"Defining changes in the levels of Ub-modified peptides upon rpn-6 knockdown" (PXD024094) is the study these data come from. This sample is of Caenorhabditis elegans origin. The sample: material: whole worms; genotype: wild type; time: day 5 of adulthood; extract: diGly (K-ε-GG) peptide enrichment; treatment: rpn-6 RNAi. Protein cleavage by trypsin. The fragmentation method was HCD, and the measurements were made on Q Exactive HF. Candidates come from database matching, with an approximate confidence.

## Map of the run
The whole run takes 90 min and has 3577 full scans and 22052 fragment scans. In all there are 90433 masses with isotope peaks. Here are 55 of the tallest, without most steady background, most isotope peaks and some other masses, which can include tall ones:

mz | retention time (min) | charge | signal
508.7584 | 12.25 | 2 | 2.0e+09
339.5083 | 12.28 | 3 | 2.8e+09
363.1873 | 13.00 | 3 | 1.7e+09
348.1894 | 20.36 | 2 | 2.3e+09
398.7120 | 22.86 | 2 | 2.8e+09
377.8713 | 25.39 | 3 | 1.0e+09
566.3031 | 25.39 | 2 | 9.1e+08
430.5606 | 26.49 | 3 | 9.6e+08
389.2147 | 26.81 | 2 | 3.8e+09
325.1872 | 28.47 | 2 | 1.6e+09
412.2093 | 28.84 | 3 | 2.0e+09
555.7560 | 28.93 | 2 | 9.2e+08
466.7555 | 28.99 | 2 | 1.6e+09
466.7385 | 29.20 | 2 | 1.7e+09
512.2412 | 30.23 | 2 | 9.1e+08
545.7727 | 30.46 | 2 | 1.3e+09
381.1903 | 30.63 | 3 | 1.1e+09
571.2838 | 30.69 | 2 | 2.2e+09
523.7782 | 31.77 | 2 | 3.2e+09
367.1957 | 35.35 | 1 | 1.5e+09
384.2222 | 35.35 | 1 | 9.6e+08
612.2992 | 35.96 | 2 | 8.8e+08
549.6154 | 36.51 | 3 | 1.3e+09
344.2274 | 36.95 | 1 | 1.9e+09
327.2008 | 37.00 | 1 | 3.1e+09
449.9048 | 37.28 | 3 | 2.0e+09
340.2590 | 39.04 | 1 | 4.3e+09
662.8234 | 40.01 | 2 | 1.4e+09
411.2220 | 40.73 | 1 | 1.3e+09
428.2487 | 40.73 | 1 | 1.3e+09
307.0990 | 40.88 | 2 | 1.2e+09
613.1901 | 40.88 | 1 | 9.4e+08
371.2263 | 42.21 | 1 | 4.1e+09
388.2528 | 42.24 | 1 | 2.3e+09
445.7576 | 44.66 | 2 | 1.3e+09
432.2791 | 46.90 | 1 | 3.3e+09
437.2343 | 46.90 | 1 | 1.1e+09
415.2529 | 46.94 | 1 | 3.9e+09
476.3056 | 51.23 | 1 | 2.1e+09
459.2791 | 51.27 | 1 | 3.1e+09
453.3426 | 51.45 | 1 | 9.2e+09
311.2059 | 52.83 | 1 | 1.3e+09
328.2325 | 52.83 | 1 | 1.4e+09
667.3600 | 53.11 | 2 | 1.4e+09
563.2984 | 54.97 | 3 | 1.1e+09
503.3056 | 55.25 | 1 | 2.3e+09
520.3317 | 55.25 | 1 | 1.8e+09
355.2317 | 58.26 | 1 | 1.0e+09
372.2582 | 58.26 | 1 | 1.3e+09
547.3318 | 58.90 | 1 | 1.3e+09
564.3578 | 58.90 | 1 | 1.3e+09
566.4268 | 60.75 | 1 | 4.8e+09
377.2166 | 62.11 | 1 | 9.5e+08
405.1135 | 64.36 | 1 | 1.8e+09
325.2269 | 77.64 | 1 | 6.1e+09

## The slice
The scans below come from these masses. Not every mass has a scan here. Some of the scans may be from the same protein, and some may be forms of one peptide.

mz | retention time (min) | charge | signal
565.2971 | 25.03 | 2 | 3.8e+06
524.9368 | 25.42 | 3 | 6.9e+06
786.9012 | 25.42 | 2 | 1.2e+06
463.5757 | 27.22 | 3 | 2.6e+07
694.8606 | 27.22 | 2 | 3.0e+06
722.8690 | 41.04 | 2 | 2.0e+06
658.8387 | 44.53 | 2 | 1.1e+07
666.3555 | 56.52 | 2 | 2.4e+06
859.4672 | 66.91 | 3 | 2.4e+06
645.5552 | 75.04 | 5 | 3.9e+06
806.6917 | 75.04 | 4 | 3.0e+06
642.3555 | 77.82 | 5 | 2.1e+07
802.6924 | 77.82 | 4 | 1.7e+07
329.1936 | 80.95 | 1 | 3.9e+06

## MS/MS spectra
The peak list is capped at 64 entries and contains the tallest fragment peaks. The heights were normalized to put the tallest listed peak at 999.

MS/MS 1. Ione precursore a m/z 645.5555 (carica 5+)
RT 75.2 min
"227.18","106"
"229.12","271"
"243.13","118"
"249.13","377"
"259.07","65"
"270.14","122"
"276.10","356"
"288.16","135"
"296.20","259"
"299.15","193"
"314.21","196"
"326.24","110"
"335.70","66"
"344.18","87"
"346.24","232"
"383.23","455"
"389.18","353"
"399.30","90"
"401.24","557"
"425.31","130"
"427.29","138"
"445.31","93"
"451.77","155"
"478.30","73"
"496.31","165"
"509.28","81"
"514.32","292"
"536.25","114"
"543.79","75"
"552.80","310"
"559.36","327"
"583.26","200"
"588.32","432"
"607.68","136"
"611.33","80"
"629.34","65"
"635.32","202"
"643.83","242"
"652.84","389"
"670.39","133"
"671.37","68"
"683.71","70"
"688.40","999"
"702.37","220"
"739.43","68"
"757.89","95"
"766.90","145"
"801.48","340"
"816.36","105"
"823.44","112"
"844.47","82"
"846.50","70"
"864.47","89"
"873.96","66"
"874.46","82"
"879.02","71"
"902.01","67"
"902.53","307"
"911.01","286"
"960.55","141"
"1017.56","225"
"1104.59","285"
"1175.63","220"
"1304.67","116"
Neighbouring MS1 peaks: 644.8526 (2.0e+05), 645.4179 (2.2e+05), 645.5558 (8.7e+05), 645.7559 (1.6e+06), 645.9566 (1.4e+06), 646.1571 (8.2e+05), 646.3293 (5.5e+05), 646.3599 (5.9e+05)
Ion assignments:
ion	m/z
y6+	688.40
y11++	588.32
y12++	652.84
b2+	276.10
b3+	389.18
y7+	801.48
y5+	559.36
y10++	552.80
y8+	902.53
b16++	911.01
y10+	1104.59
internal-EV	229.12
y12-H2O++	643.83
y3+	346.24
y9+	1017.56
y11+	1175.63
y13++	702.37
b5+	635.32
y8++	451.77
y14++	766.90
b17++	960.55
b16+++	607.68
y6-H2O+	670.39
internal-LE	243.13
y12+	1304.67
b4+	536.25
y15++	823.44
y14-H2O++	757.89
y4+	445.31
b7+	864.47
internal-TLE	344.18
y16++ M+1	874.46
y9++	509.28
y10-H2O++	543.79
b15++	846.50
b18+++	683.71
b13++	739.43
y6-NH3+	671.37
b16-H2O++	902.01
y16++	873.96
y6-H2O++	335.70
b2-NH3+	259.07
Top hit: M[+15.9949]QIFVKTLTGKTITLEVEASDTIENVKAK
Reliability: 99%

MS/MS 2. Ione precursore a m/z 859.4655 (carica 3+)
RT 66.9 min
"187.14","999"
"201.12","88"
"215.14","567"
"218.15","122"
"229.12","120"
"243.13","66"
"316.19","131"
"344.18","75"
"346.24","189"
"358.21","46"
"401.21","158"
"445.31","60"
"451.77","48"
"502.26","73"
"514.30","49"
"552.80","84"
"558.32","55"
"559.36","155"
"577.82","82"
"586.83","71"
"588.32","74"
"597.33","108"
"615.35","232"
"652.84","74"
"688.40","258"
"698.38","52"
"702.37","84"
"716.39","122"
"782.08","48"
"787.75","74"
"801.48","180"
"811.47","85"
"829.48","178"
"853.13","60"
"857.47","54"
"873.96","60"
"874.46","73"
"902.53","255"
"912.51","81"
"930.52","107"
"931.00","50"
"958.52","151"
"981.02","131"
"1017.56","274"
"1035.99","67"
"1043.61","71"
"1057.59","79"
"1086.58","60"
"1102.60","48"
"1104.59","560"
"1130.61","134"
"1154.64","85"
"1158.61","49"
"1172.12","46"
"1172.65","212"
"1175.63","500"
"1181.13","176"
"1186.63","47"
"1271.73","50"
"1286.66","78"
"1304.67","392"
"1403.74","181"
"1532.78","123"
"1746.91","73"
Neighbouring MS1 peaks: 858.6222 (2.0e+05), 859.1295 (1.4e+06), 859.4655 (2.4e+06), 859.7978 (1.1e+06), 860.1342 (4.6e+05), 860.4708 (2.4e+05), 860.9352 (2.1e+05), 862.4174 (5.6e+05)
Ion assignments:
ion	m/z
a2+	187.14
b2+	215.14
y10+	1104.59
y11+	1175.63
y12+	1304.67
y9+	1017.56
y6+	688.40
y8+	902.53
b5+	615.35
b10+	1172.65
y3+	346.24
y13+	1403.74
y7+	801.48
b7+	829.48
y21++	1181.13
internal-TGK[+114.0429]	401.21
y5+	559.36
y20++	1130.61
b3+	316.19
y18++	981.02
y14+	1532.78
y2+	218.15
b6+	716.39
internal-EV	229.12
b5-H2O+	597.33
b8+	930.52
y2-NH3+	201.12
b7-H2O+	811.47
b10-H2O+	1154.64
y10++	552.80
y13++	702.37
b10-H2O++	577.82
b8-H2O+	912.51
y12-H2O+	1286.66
internal-TLE	344.18
y12++	652.84
y21+++	787.75
y11++	588.32
y16++ M+1	874.46
internal-TGK[+114.0429]T	502.26
y16+	1746.91
b9+	1043.61
b10++	586.83
internal-LE	243.13
precursor-H2O+++	853.13
y10-H2O+	1086.58
y16++	873.96
y4+	445.31
b6-H2O+	698.38
b11+	1271.73
y11-NH3+	1158.61
internal-LTGK[+114.0429]	514.30
y8++	451.77
y21-H2O++	1172.12
Top hit: TLTGK[+114.0429]TITLEVEASDTIENVKAK selected as M+1
Reliability: 99%

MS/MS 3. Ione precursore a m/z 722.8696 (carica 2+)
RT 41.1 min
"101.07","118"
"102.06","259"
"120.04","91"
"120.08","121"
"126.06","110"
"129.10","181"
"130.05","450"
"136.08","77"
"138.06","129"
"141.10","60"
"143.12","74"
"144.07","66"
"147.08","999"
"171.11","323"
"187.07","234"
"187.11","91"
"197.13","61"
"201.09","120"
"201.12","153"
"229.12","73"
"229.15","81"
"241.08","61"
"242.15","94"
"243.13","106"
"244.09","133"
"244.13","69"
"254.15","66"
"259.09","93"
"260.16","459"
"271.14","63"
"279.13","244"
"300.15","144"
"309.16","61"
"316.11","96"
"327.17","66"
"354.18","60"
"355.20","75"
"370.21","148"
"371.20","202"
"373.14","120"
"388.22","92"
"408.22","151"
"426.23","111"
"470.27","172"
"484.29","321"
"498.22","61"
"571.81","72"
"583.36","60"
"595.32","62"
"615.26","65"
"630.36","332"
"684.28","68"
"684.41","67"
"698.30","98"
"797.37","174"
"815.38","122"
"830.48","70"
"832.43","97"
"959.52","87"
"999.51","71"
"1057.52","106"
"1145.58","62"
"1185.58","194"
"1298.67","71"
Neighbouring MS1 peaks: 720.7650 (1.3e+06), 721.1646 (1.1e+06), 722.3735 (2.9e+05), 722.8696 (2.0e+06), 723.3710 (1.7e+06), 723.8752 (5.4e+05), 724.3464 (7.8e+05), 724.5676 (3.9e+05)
Ion assignments:
ion	m/z
y1+	147.08
y2+	260.16
y1-NH3+	130.05
y4+	630.36
b2+	171.11
internal-K[+114.0429]QL	484.29
imm(E)	102.06
internal-GE	187.07
internal-K[+114.0429]Q	371.20
b10+	1185.58
b8-H2O+	797.37
internal-VK[+114.0429]Q	470.27
internal-TV	201.12
y3-H2O+	370.21
b3+	300.15
internal-GEG	244.09
b8+	815.38
internal-GEGE	373.14
imm(Q)	101.07
b9+	1057.52
y2-NH3+	243.13
b7-H2O+	698.30
internal-EGE	316.11
y2-H2O+	242.15
internal-EE	259.09
y3+	388.22
y7+	959.52
a2+	143.12
b11+	1298.67
y6+	830.48
b6+	615.26
y9+	1145.58
internal-EE-H2O	241.08
internal-VK[+114.0429]QL	583.36
Top hit: IGEGEETVK[+114.0429]QLQ
Reliability: 99%

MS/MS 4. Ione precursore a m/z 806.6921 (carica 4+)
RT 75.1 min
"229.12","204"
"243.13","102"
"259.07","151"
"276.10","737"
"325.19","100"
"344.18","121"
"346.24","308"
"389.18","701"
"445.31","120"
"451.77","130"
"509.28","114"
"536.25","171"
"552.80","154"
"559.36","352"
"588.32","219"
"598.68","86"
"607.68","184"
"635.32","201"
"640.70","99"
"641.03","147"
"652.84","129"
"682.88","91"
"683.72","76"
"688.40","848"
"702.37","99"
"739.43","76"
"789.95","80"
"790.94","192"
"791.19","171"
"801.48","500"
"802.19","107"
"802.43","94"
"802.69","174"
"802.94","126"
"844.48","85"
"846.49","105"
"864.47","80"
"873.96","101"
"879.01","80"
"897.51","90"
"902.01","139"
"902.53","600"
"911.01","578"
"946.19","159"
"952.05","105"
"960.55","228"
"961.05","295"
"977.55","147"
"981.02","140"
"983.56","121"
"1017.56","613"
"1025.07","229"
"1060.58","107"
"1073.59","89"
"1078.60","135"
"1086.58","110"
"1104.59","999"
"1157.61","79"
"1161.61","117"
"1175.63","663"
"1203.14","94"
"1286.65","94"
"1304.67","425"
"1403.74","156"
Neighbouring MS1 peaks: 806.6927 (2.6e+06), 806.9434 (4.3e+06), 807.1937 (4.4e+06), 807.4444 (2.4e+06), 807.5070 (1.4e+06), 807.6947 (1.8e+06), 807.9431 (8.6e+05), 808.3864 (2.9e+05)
Same neutral mass as scan 1, in a different charge state and at about the same time. Shared peaks include scan 1's y10+, y10++, y11+, y11++, y12+, y12++, y13++ and y16++.
Ion assignments:
ion	m/z
y10+	1104.59
y6+	688.40
b2+	276.10
b3+	389.18
y11+	1175.63
y9+	1017.56
y8+	902.53
b16++	911.01
y7+	801.48
y12+	1304.67
y5+	559.36
y3+	346.24
b17++ M+1	961.05
b18++	1025.07
b17++	960.55
y11++	588.32
internal-EV	229.12
b5+	635.32
b16+++	607.68
precursor-NH3++++ M+1	802.69
b4+	536.25
y13+	1403.74
y10++	552.80
b2-NH3+	259.07
b8+	977.55
b17+++ M+1	641.03
y18++	981.02
b16-H2O++	902.01
b9+	1078.60
y8++	451.77
y12++	652.84
precursor-NH3++++ M+2	802.94
internal-TLE	344.18
y27+++	983.56
y4+	445.31
b21++	1161.61
y9++	509.28
y10-H2O+	1086.58
precursor-H2O++++	802.19
b19++	1060.58
b15++	846.49
internal-LE	243.13
y16++	873.96
b3-CH4SO+	325.19
b17+++	640.70
y13++	702.37
precursor-NH3++++	802.43
b22-H2O++	1203.14
y12-H2O+	1286.65
b12++	682.88
y20++	1073.59
b7+	864.47
b14++	789.95
y11-H2O+	1157.61
b13++	739.43
b18+++	683.72
Top hit: M[+15.9949]QIFVKTLTGKTITLEVEASDTIENVKAK
Reliability: 99%

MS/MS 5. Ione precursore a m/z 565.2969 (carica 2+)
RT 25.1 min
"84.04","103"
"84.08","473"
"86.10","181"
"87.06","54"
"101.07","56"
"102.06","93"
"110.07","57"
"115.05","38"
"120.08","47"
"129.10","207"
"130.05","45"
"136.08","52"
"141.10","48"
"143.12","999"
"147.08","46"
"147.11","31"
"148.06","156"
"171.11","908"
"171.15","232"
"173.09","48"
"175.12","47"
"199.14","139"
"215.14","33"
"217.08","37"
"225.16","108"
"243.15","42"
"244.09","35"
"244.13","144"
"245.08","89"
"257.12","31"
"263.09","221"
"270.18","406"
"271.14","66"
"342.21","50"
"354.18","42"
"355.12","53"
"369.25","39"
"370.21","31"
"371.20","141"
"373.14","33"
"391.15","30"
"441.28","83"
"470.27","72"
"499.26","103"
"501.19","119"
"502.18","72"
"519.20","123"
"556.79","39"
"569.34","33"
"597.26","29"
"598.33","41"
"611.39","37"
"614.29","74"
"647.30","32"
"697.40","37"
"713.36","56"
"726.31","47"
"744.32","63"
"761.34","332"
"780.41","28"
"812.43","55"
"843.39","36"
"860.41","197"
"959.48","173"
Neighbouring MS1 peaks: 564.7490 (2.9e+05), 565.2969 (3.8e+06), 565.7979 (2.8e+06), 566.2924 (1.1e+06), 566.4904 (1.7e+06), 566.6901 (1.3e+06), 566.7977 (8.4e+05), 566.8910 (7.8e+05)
Ion assignments:
ion	m/z
a2+	143.12
b2+	171.11
b3+	270.18
y5+	761.34
internal-VV-CO	171.15
y2+	263.09
y6+	860.41
y7+	959.48
y1+	148.06
internal-K[+114.0429]Q	371.20
internal-VV	199.14
y4+	519.20
y4-H2O+	501.19
imm(E-H2O)	84.04
internal-K[+114.0429]QQ	499.26
imm(E)	102.06
y2-H2O+	245.08
internal-VVK[+114.0429]	441.28
internal-K[+114.0429]QQD	614.29
y4-NH3+	502.18
internal-VK[+114.0429]Q	470.27
y5-NH3+	744.32
imm(Q)	101.07
internal-VK[+114.0429]	342.21
y1-H2O+	130.05
internal-VK[+114.0429]QQ	598.33
b4+	369.25
precursor-NH3++	556.79
b5+	611.39
y6-NH3+	843.39
internal-QD	244.09
y3-H2O+	373.14
internal-VVK[+114.0429]Q	569.34
internal-QQ	257.12
y3+	391.15
Top hit: AVVVK[+114.0429]QQDE
Reliability: 99%

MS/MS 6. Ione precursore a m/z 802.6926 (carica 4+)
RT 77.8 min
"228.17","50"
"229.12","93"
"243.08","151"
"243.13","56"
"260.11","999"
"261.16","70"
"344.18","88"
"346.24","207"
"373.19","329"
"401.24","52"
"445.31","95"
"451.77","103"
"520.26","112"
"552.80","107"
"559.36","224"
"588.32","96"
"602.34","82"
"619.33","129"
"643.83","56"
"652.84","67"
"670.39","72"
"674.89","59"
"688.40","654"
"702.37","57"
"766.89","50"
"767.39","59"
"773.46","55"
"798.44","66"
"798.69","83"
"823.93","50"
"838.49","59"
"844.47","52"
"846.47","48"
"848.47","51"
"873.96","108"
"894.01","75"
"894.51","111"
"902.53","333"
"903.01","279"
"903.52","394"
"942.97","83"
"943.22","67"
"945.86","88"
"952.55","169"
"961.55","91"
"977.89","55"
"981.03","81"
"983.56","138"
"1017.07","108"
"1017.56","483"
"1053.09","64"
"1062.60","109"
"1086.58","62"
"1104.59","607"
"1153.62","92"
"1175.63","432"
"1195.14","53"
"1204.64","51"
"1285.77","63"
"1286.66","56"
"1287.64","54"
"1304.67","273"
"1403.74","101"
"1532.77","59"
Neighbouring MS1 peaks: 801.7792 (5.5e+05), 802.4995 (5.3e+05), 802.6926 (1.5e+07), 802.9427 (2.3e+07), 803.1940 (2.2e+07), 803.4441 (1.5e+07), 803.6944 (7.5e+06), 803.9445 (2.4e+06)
Relative to scan 4, this peptide measures about 16.00 Da lighter. Shared peaks include scan 4's y11++, y12+, y12++, y13+, y13++, y16++, y18++ and y27+++. Shifted by that mass: scan 4's b2+ to 260.11, b3+ to 373.19, b4+ to 520.26, b5+ to 619.33, b7+ to 848.47.
Ion assignments:
ion	m/z
b2+	260.11
y6+	688.40
y10+	1104.59
y9+	1017.56
y11+	1175.63
b16++ M+1	903.52
y8+	902.53
b3+	373.19
b16++	903.01
y12+	1304.67
y5+	559.36
y3+	346.24
b17++	952.55
b2-NH3+	243.08
y27+++	983.56
b5+	619.33
b4+	520.26
b16-NH3++	894.51
b9+	1062.60
b18++	1017.07
y16++	873.96
y10++	552.80
y8++	451.77
y13+	1403.74
y11++	588.32
y4+	445.31
internal-EV	229.12
b21++	1153.62
b8+	961.55
y26+++	945.86
internal-TLE	344.18
precursor-NH3++++ M+1	798.69
b16+++	602.34
y18++	981.03
b16-H2O++	894.01
y6-H2O+	670.39
internal-IF	261.16
y12++	652.84
precursor-NH3++++	798.44
y10-H2O+	1086.58
y14+	1532.77
b12++	674.89
b15++	838.49
y14++ M+1	767.39
y13++	702.37
y12-H2O+	1286.66
internal-LE	243.13
y12-H2O++	643.83
y12-NH3+	1287.64
b22-H2O++	1195.14
y7++	401.24
b7+	848.47
y14++	766.89
internal-VK	228.17
Top hit: MQIFVKTLTGKTITLEVEASDTIENVKAK
Reliability: 99%

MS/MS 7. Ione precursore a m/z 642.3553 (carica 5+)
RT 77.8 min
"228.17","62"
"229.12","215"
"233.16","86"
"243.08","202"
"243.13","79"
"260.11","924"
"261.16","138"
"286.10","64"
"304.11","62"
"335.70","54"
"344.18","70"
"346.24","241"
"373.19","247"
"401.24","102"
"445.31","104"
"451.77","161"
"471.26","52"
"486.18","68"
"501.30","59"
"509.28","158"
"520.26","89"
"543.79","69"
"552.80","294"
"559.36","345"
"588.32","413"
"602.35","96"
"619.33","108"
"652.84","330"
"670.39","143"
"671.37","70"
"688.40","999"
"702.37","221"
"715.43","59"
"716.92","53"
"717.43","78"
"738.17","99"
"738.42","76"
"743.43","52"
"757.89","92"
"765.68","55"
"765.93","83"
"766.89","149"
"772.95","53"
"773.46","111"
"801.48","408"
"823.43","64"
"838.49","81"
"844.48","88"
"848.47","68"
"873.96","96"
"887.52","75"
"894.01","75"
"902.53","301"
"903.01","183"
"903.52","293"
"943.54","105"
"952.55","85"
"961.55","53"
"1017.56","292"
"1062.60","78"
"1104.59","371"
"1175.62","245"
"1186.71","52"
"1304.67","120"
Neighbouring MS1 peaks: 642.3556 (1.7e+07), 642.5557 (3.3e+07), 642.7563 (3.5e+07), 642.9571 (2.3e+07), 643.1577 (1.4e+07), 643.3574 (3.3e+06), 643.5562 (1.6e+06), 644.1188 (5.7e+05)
Same neutral mass as scan 6, in a different charge state and at about the same time. Recurring here: that scan's y10++, y11+, y11++, y12+, y12++, y13++, y14++ and y16++.
Ion assignments:
ion	m/z
y6+	688.40
b2+	260.11
y11++	588.32
y7+	801.48
y10+	1104.59
y5+	559.36
y12++	652.84
y8+	902.53
y10++	552.80
b16++ M+1	903.52
y9+	1017.56
b3+	373.19
y11+	1175.62
y3+	346.24
y13++	702.37
internal-EV	229.12
b2-NH3+	243.08
b16++	903.01
y8++	451.77
y9++	509.28
y14++	766.89
y6-H2O+	670.39
internal-IF	261.16
y12+	1304.67
b5+	619.33
b8-H2O+	943.54
y4+	445.31
y7++	401.24
y16++	873.96
b16+++	602.35
y14-H2O++	757.89
b4+	520.26
internal-IF-CO	233.16
b17++	952.55
b15++	838.49
internal-LE	243.13
b9+	1062.60
b16-H2O++	894.01
y6-NH3+	671.37
internal-TLE	344.18
y10-H2O++	543.79
b7+	848.47
y15++	823.43
internal-SDT-H2O	286.10
internal-SDT	304.11
internal-VK	228.17
y6-H2O++	335.70
b14-H2O++	772.95
b8+	961.55
Top hit: MQIFVKTLTGKTITLEVEASDTIENVKAK
Reliability: 99%

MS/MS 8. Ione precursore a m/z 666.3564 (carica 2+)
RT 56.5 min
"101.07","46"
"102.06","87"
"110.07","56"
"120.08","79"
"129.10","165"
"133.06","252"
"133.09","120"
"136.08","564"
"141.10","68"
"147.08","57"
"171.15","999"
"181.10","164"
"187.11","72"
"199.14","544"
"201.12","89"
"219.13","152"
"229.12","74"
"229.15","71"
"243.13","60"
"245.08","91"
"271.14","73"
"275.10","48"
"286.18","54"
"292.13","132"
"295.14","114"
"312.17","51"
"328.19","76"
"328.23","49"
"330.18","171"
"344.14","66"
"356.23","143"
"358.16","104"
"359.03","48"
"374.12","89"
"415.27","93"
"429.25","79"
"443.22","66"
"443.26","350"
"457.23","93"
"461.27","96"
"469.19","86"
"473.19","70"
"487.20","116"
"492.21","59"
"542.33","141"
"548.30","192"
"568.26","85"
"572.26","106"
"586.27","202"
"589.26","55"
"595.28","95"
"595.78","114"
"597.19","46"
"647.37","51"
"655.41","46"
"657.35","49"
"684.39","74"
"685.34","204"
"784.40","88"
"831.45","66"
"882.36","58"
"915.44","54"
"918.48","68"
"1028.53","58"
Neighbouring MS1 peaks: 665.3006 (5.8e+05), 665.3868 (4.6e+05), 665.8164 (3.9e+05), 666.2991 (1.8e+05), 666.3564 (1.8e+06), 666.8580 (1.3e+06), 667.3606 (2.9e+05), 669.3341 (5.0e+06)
Ion assignments:
ion	m/z
a2+	171.15
b2+	199.14
y3-H2O+	443.26
b6+	685.34
y4+	548.30
y2+	219.13
internal-LVSK[+114.0429]	542.33
internal-EDEL	487.20
b5+	572.26
internal-DEL	358.16
y3+	461.27
internal-DELV	457.23
y2-H2O+	201.12
internal-EDE	374.12
b7+	784.40
imm(E)	102.06
internal-VSK[+114.0429]	429.25
b3+	328.19
internal-VEDE	473.19
internal-VED	344.14
b4+	443.22
y5+	647.37
precursor-H2O++	657.35
Top hit: VVEDELVSK[+114.0429]IS
Reliability: 99%

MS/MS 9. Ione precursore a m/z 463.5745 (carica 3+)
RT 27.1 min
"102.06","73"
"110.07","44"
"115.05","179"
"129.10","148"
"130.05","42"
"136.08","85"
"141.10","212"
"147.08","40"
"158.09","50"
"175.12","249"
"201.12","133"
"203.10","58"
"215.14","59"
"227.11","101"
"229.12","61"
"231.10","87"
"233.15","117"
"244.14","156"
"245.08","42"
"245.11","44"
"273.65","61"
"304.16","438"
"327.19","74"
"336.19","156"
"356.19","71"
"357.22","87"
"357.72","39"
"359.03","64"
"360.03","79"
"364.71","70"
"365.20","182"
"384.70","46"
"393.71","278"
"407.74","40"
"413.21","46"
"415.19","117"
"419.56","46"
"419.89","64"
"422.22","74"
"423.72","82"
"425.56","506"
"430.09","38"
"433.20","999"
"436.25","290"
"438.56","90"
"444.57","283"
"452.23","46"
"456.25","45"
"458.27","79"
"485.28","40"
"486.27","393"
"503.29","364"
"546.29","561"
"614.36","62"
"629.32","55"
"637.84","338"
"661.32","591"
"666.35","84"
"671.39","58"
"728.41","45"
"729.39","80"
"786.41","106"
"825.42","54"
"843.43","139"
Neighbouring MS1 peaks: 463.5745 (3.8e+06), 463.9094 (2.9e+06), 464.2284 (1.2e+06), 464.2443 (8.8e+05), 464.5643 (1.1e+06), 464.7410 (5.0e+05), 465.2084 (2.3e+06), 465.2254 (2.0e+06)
Ion assignments:
ion	m/z
y3+	433.20
y5+	661.32
y4+	546.29
y2+	304.16
b4+	486.27
y1+	175.12
b2+	244.14
b6+	843.43
internal-DI-CO	201.12
y3-H2O+	415.19
b2-NH3+	227.11
b3+	357.22
a4+	458.27
b6++	422.22
imm(E)	102.06
b5-NH3++	356.19
b5++	364.71
y4++	273.65
internal-DI	229.12
b6-H2O+	825.42
y1-NH3+	158.09
y6++	452.23
b6-H2O++	413.21
b5+	728.41
Top hit: SRLEK[+114.0429]DIEER
Reliability: 99%

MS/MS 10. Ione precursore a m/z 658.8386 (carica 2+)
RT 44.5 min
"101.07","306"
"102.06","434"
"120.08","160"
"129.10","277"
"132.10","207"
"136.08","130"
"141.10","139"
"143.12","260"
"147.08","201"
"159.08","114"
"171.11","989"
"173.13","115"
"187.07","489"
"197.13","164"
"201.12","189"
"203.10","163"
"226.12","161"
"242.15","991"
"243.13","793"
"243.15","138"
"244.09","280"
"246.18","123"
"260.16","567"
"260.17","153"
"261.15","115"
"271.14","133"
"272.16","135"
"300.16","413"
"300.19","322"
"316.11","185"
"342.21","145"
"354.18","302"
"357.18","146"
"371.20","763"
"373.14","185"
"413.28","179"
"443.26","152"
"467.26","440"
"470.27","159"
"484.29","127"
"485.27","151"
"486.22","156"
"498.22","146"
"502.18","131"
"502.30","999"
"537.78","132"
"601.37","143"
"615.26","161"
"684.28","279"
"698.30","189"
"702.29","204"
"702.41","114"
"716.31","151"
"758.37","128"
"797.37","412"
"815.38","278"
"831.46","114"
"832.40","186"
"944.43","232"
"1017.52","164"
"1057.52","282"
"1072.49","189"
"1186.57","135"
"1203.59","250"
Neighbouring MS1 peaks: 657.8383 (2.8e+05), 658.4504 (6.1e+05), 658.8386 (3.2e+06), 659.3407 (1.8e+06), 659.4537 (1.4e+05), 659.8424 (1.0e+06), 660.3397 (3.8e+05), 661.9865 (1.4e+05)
Relative to scan 3, the neutral mass is about 128.06 Da lighter. Recurring here: scan 3's b2+, b3+, b6+, b8+ and b9+. Shifted by that mass: scan 3's y2+ to 132.10 (y1+ here), y3+ to 260.16 (y2+ here), y4+ to 502.30 (y3+ here), y6+ to 702.41 (y5+ here), y7+ to 831.46 (y6+ here).
Ion assignments:
ion	m/z
y3+	502.30
y2-H2O+	242.15
b2+	171.11
y2-NH3+	243.13
internal-K[+114.0429]Q	371.20
y2+	260.16
internal-GE	187.07
imm(E)	102.06
b3+	300.16
b8-H2O+	797.37
imm(Q)	101.07
b9+	1057.52
internal-GEG	244.09
b8+	815.38
a2+	143.12
y10+	1203.59
y1+	132.10
internal-TV	201.12
b7-H2O+	698.30
internal-EGE	316.11
internal-GEGE	373.14
y8+	1017.52
b6+	615.26
internal-VK[+114.0429]Q	470.27
b5+	486.22
internal-TVK[+114.0429]	443.26
y3-NH3+	485.27
b7+	716.31
b4+	357.18
internal-VK[+114.0429]	342.21
y4+	601.37
a3+	272.16
y10-NH3+	1186.57
y3-H2O+	484.29
internal-TV-CO	173.13
y5+	702.41
internal-GE-CO	159.08
y6+	831.46
Top hit: IGEGEETVK[+114.0429]QL
Reliability: 99%

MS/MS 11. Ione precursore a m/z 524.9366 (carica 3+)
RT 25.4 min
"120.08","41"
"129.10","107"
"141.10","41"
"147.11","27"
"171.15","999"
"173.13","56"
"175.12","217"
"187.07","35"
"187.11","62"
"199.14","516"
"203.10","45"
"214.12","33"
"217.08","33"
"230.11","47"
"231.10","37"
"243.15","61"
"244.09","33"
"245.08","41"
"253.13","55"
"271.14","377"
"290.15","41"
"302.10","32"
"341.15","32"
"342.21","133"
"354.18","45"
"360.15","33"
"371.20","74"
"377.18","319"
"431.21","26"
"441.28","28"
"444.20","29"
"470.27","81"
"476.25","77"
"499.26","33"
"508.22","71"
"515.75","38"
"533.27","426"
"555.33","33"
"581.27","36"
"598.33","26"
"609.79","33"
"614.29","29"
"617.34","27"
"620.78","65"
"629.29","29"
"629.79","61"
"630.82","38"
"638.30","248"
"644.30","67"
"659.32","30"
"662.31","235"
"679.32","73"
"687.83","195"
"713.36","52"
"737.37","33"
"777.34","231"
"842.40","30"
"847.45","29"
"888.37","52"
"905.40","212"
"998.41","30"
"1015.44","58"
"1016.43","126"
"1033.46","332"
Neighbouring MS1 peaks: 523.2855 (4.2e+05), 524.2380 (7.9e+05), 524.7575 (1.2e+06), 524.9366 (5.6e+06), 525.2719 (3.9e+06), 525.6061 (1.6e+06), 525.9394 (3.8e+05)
Ion assignments:
ion	m/z
a2+	171.15
b2+	199.14
y5+	533.27
y9+	1033.46
y3+	377.18
y10++	638.30
y6+	662.31
y7+	777.34
y1+	175.12
y8+	905.40
y11++	687.83
internal-VK[+114.0429]	342.21
y9-NH3+	1016.43
internal-VK[+114.0429]Q	470.27
y4+	476.25
internal-K[+114.0429]Q	371.20
y11-NH3++	679.32
y9-H2O++	508.22
y6-H2O+	644.30
internal-VS	187.11
y10-NH3++	629.79
y9-H2O+	1015.44
y8-NH3+	888.37
y4-NH3++	230.11
internal-DE	245.08
y2+	290.15
internal-EG	187.07
y3-NH3+	360.15
internal-QD	244.09
internal-DE-CO	217.08
y12++	737.37
internal-K[+114.0429]QQ	499.26
internal-DEG	302.10
y8-H2O++	444.20
internal-K[+114.0429]QQD	614.29
y10-H2O++	629.29
internal-VVK[+114.0429]	441.28
internal-VK[+114.0429]QQ	598.33
Top hit: VVVK[+114.0429]QQDEGVSDR
Reliability: 99%

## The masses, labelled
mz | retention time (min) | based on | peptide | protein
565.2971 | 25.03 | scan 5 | AVVVK[+114.0429]QQDE | rpl-27
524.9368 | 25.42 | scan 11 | VVVK[+114.0429]QQDEGVSDR | rpl-27
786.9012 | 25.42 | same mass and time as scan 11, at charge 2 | VVVK[+114.0429]QQDEGVSDR | rpl-27
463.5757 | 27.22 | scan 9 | SRLEK[+114.0429]DIEER | eea-1
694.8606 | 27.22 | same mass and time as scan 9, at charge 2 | SRLEK[+114.0429]DIEER | eea-1
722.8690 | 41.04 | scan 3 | IGEGEETVK[+114.0429]QLQ | eea-1
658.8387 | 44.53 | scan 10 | IGEGEETVK[+114.0429]QL | eea-1
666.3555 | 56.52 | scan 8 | VVEDELVSK[+114.0429]IS | eea-1
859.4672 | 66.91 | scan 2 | TLTGK[+114.0429]TITLEVEASDTIENVKAK selected as M+1 | ubq-1 (or a close relative)
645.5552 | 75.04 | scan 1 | M[+15.9949]QIFVKTLTGKTITLEVEASDTIENVKAK | ubq-1 (or a close relative)
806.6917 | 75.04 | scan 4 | M[+15.9949]QIFVKTLTGKTITLEVEASDTIENVKAK | ubq-1 (or a close relative)
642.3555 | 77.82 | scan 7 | MQIFVKTLTGKTITLEVEASDTIENVKAK | ubq-1 (or a close relative)
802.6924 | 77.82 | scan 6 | MQIFVKTLTGKTITLEVEASDTIENVKAK | ubq-1 (or a close relative)
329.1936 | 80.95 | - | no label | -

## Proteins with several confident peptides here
- Scans 1, 2, 4, 6 and 7: 2 peptides of Polyubiquitin-A (ubq-1, P0CG71). These scans cover residues 1-29 of its 838 residues. Each could also come from a close relative.
- Scans 3, 8, 9 and 10: 4 peptides of EEA1 (eea-1, G5ED80). These scans cover residues 301-312, 869-878 and 905-915 of its 1205 residues.
- Scans 5 and 11: 2 peptides of Large ribosomal subunit protein eL27 (rpl-27, P91914). These scans cover residues 23-36 of its 136 residues.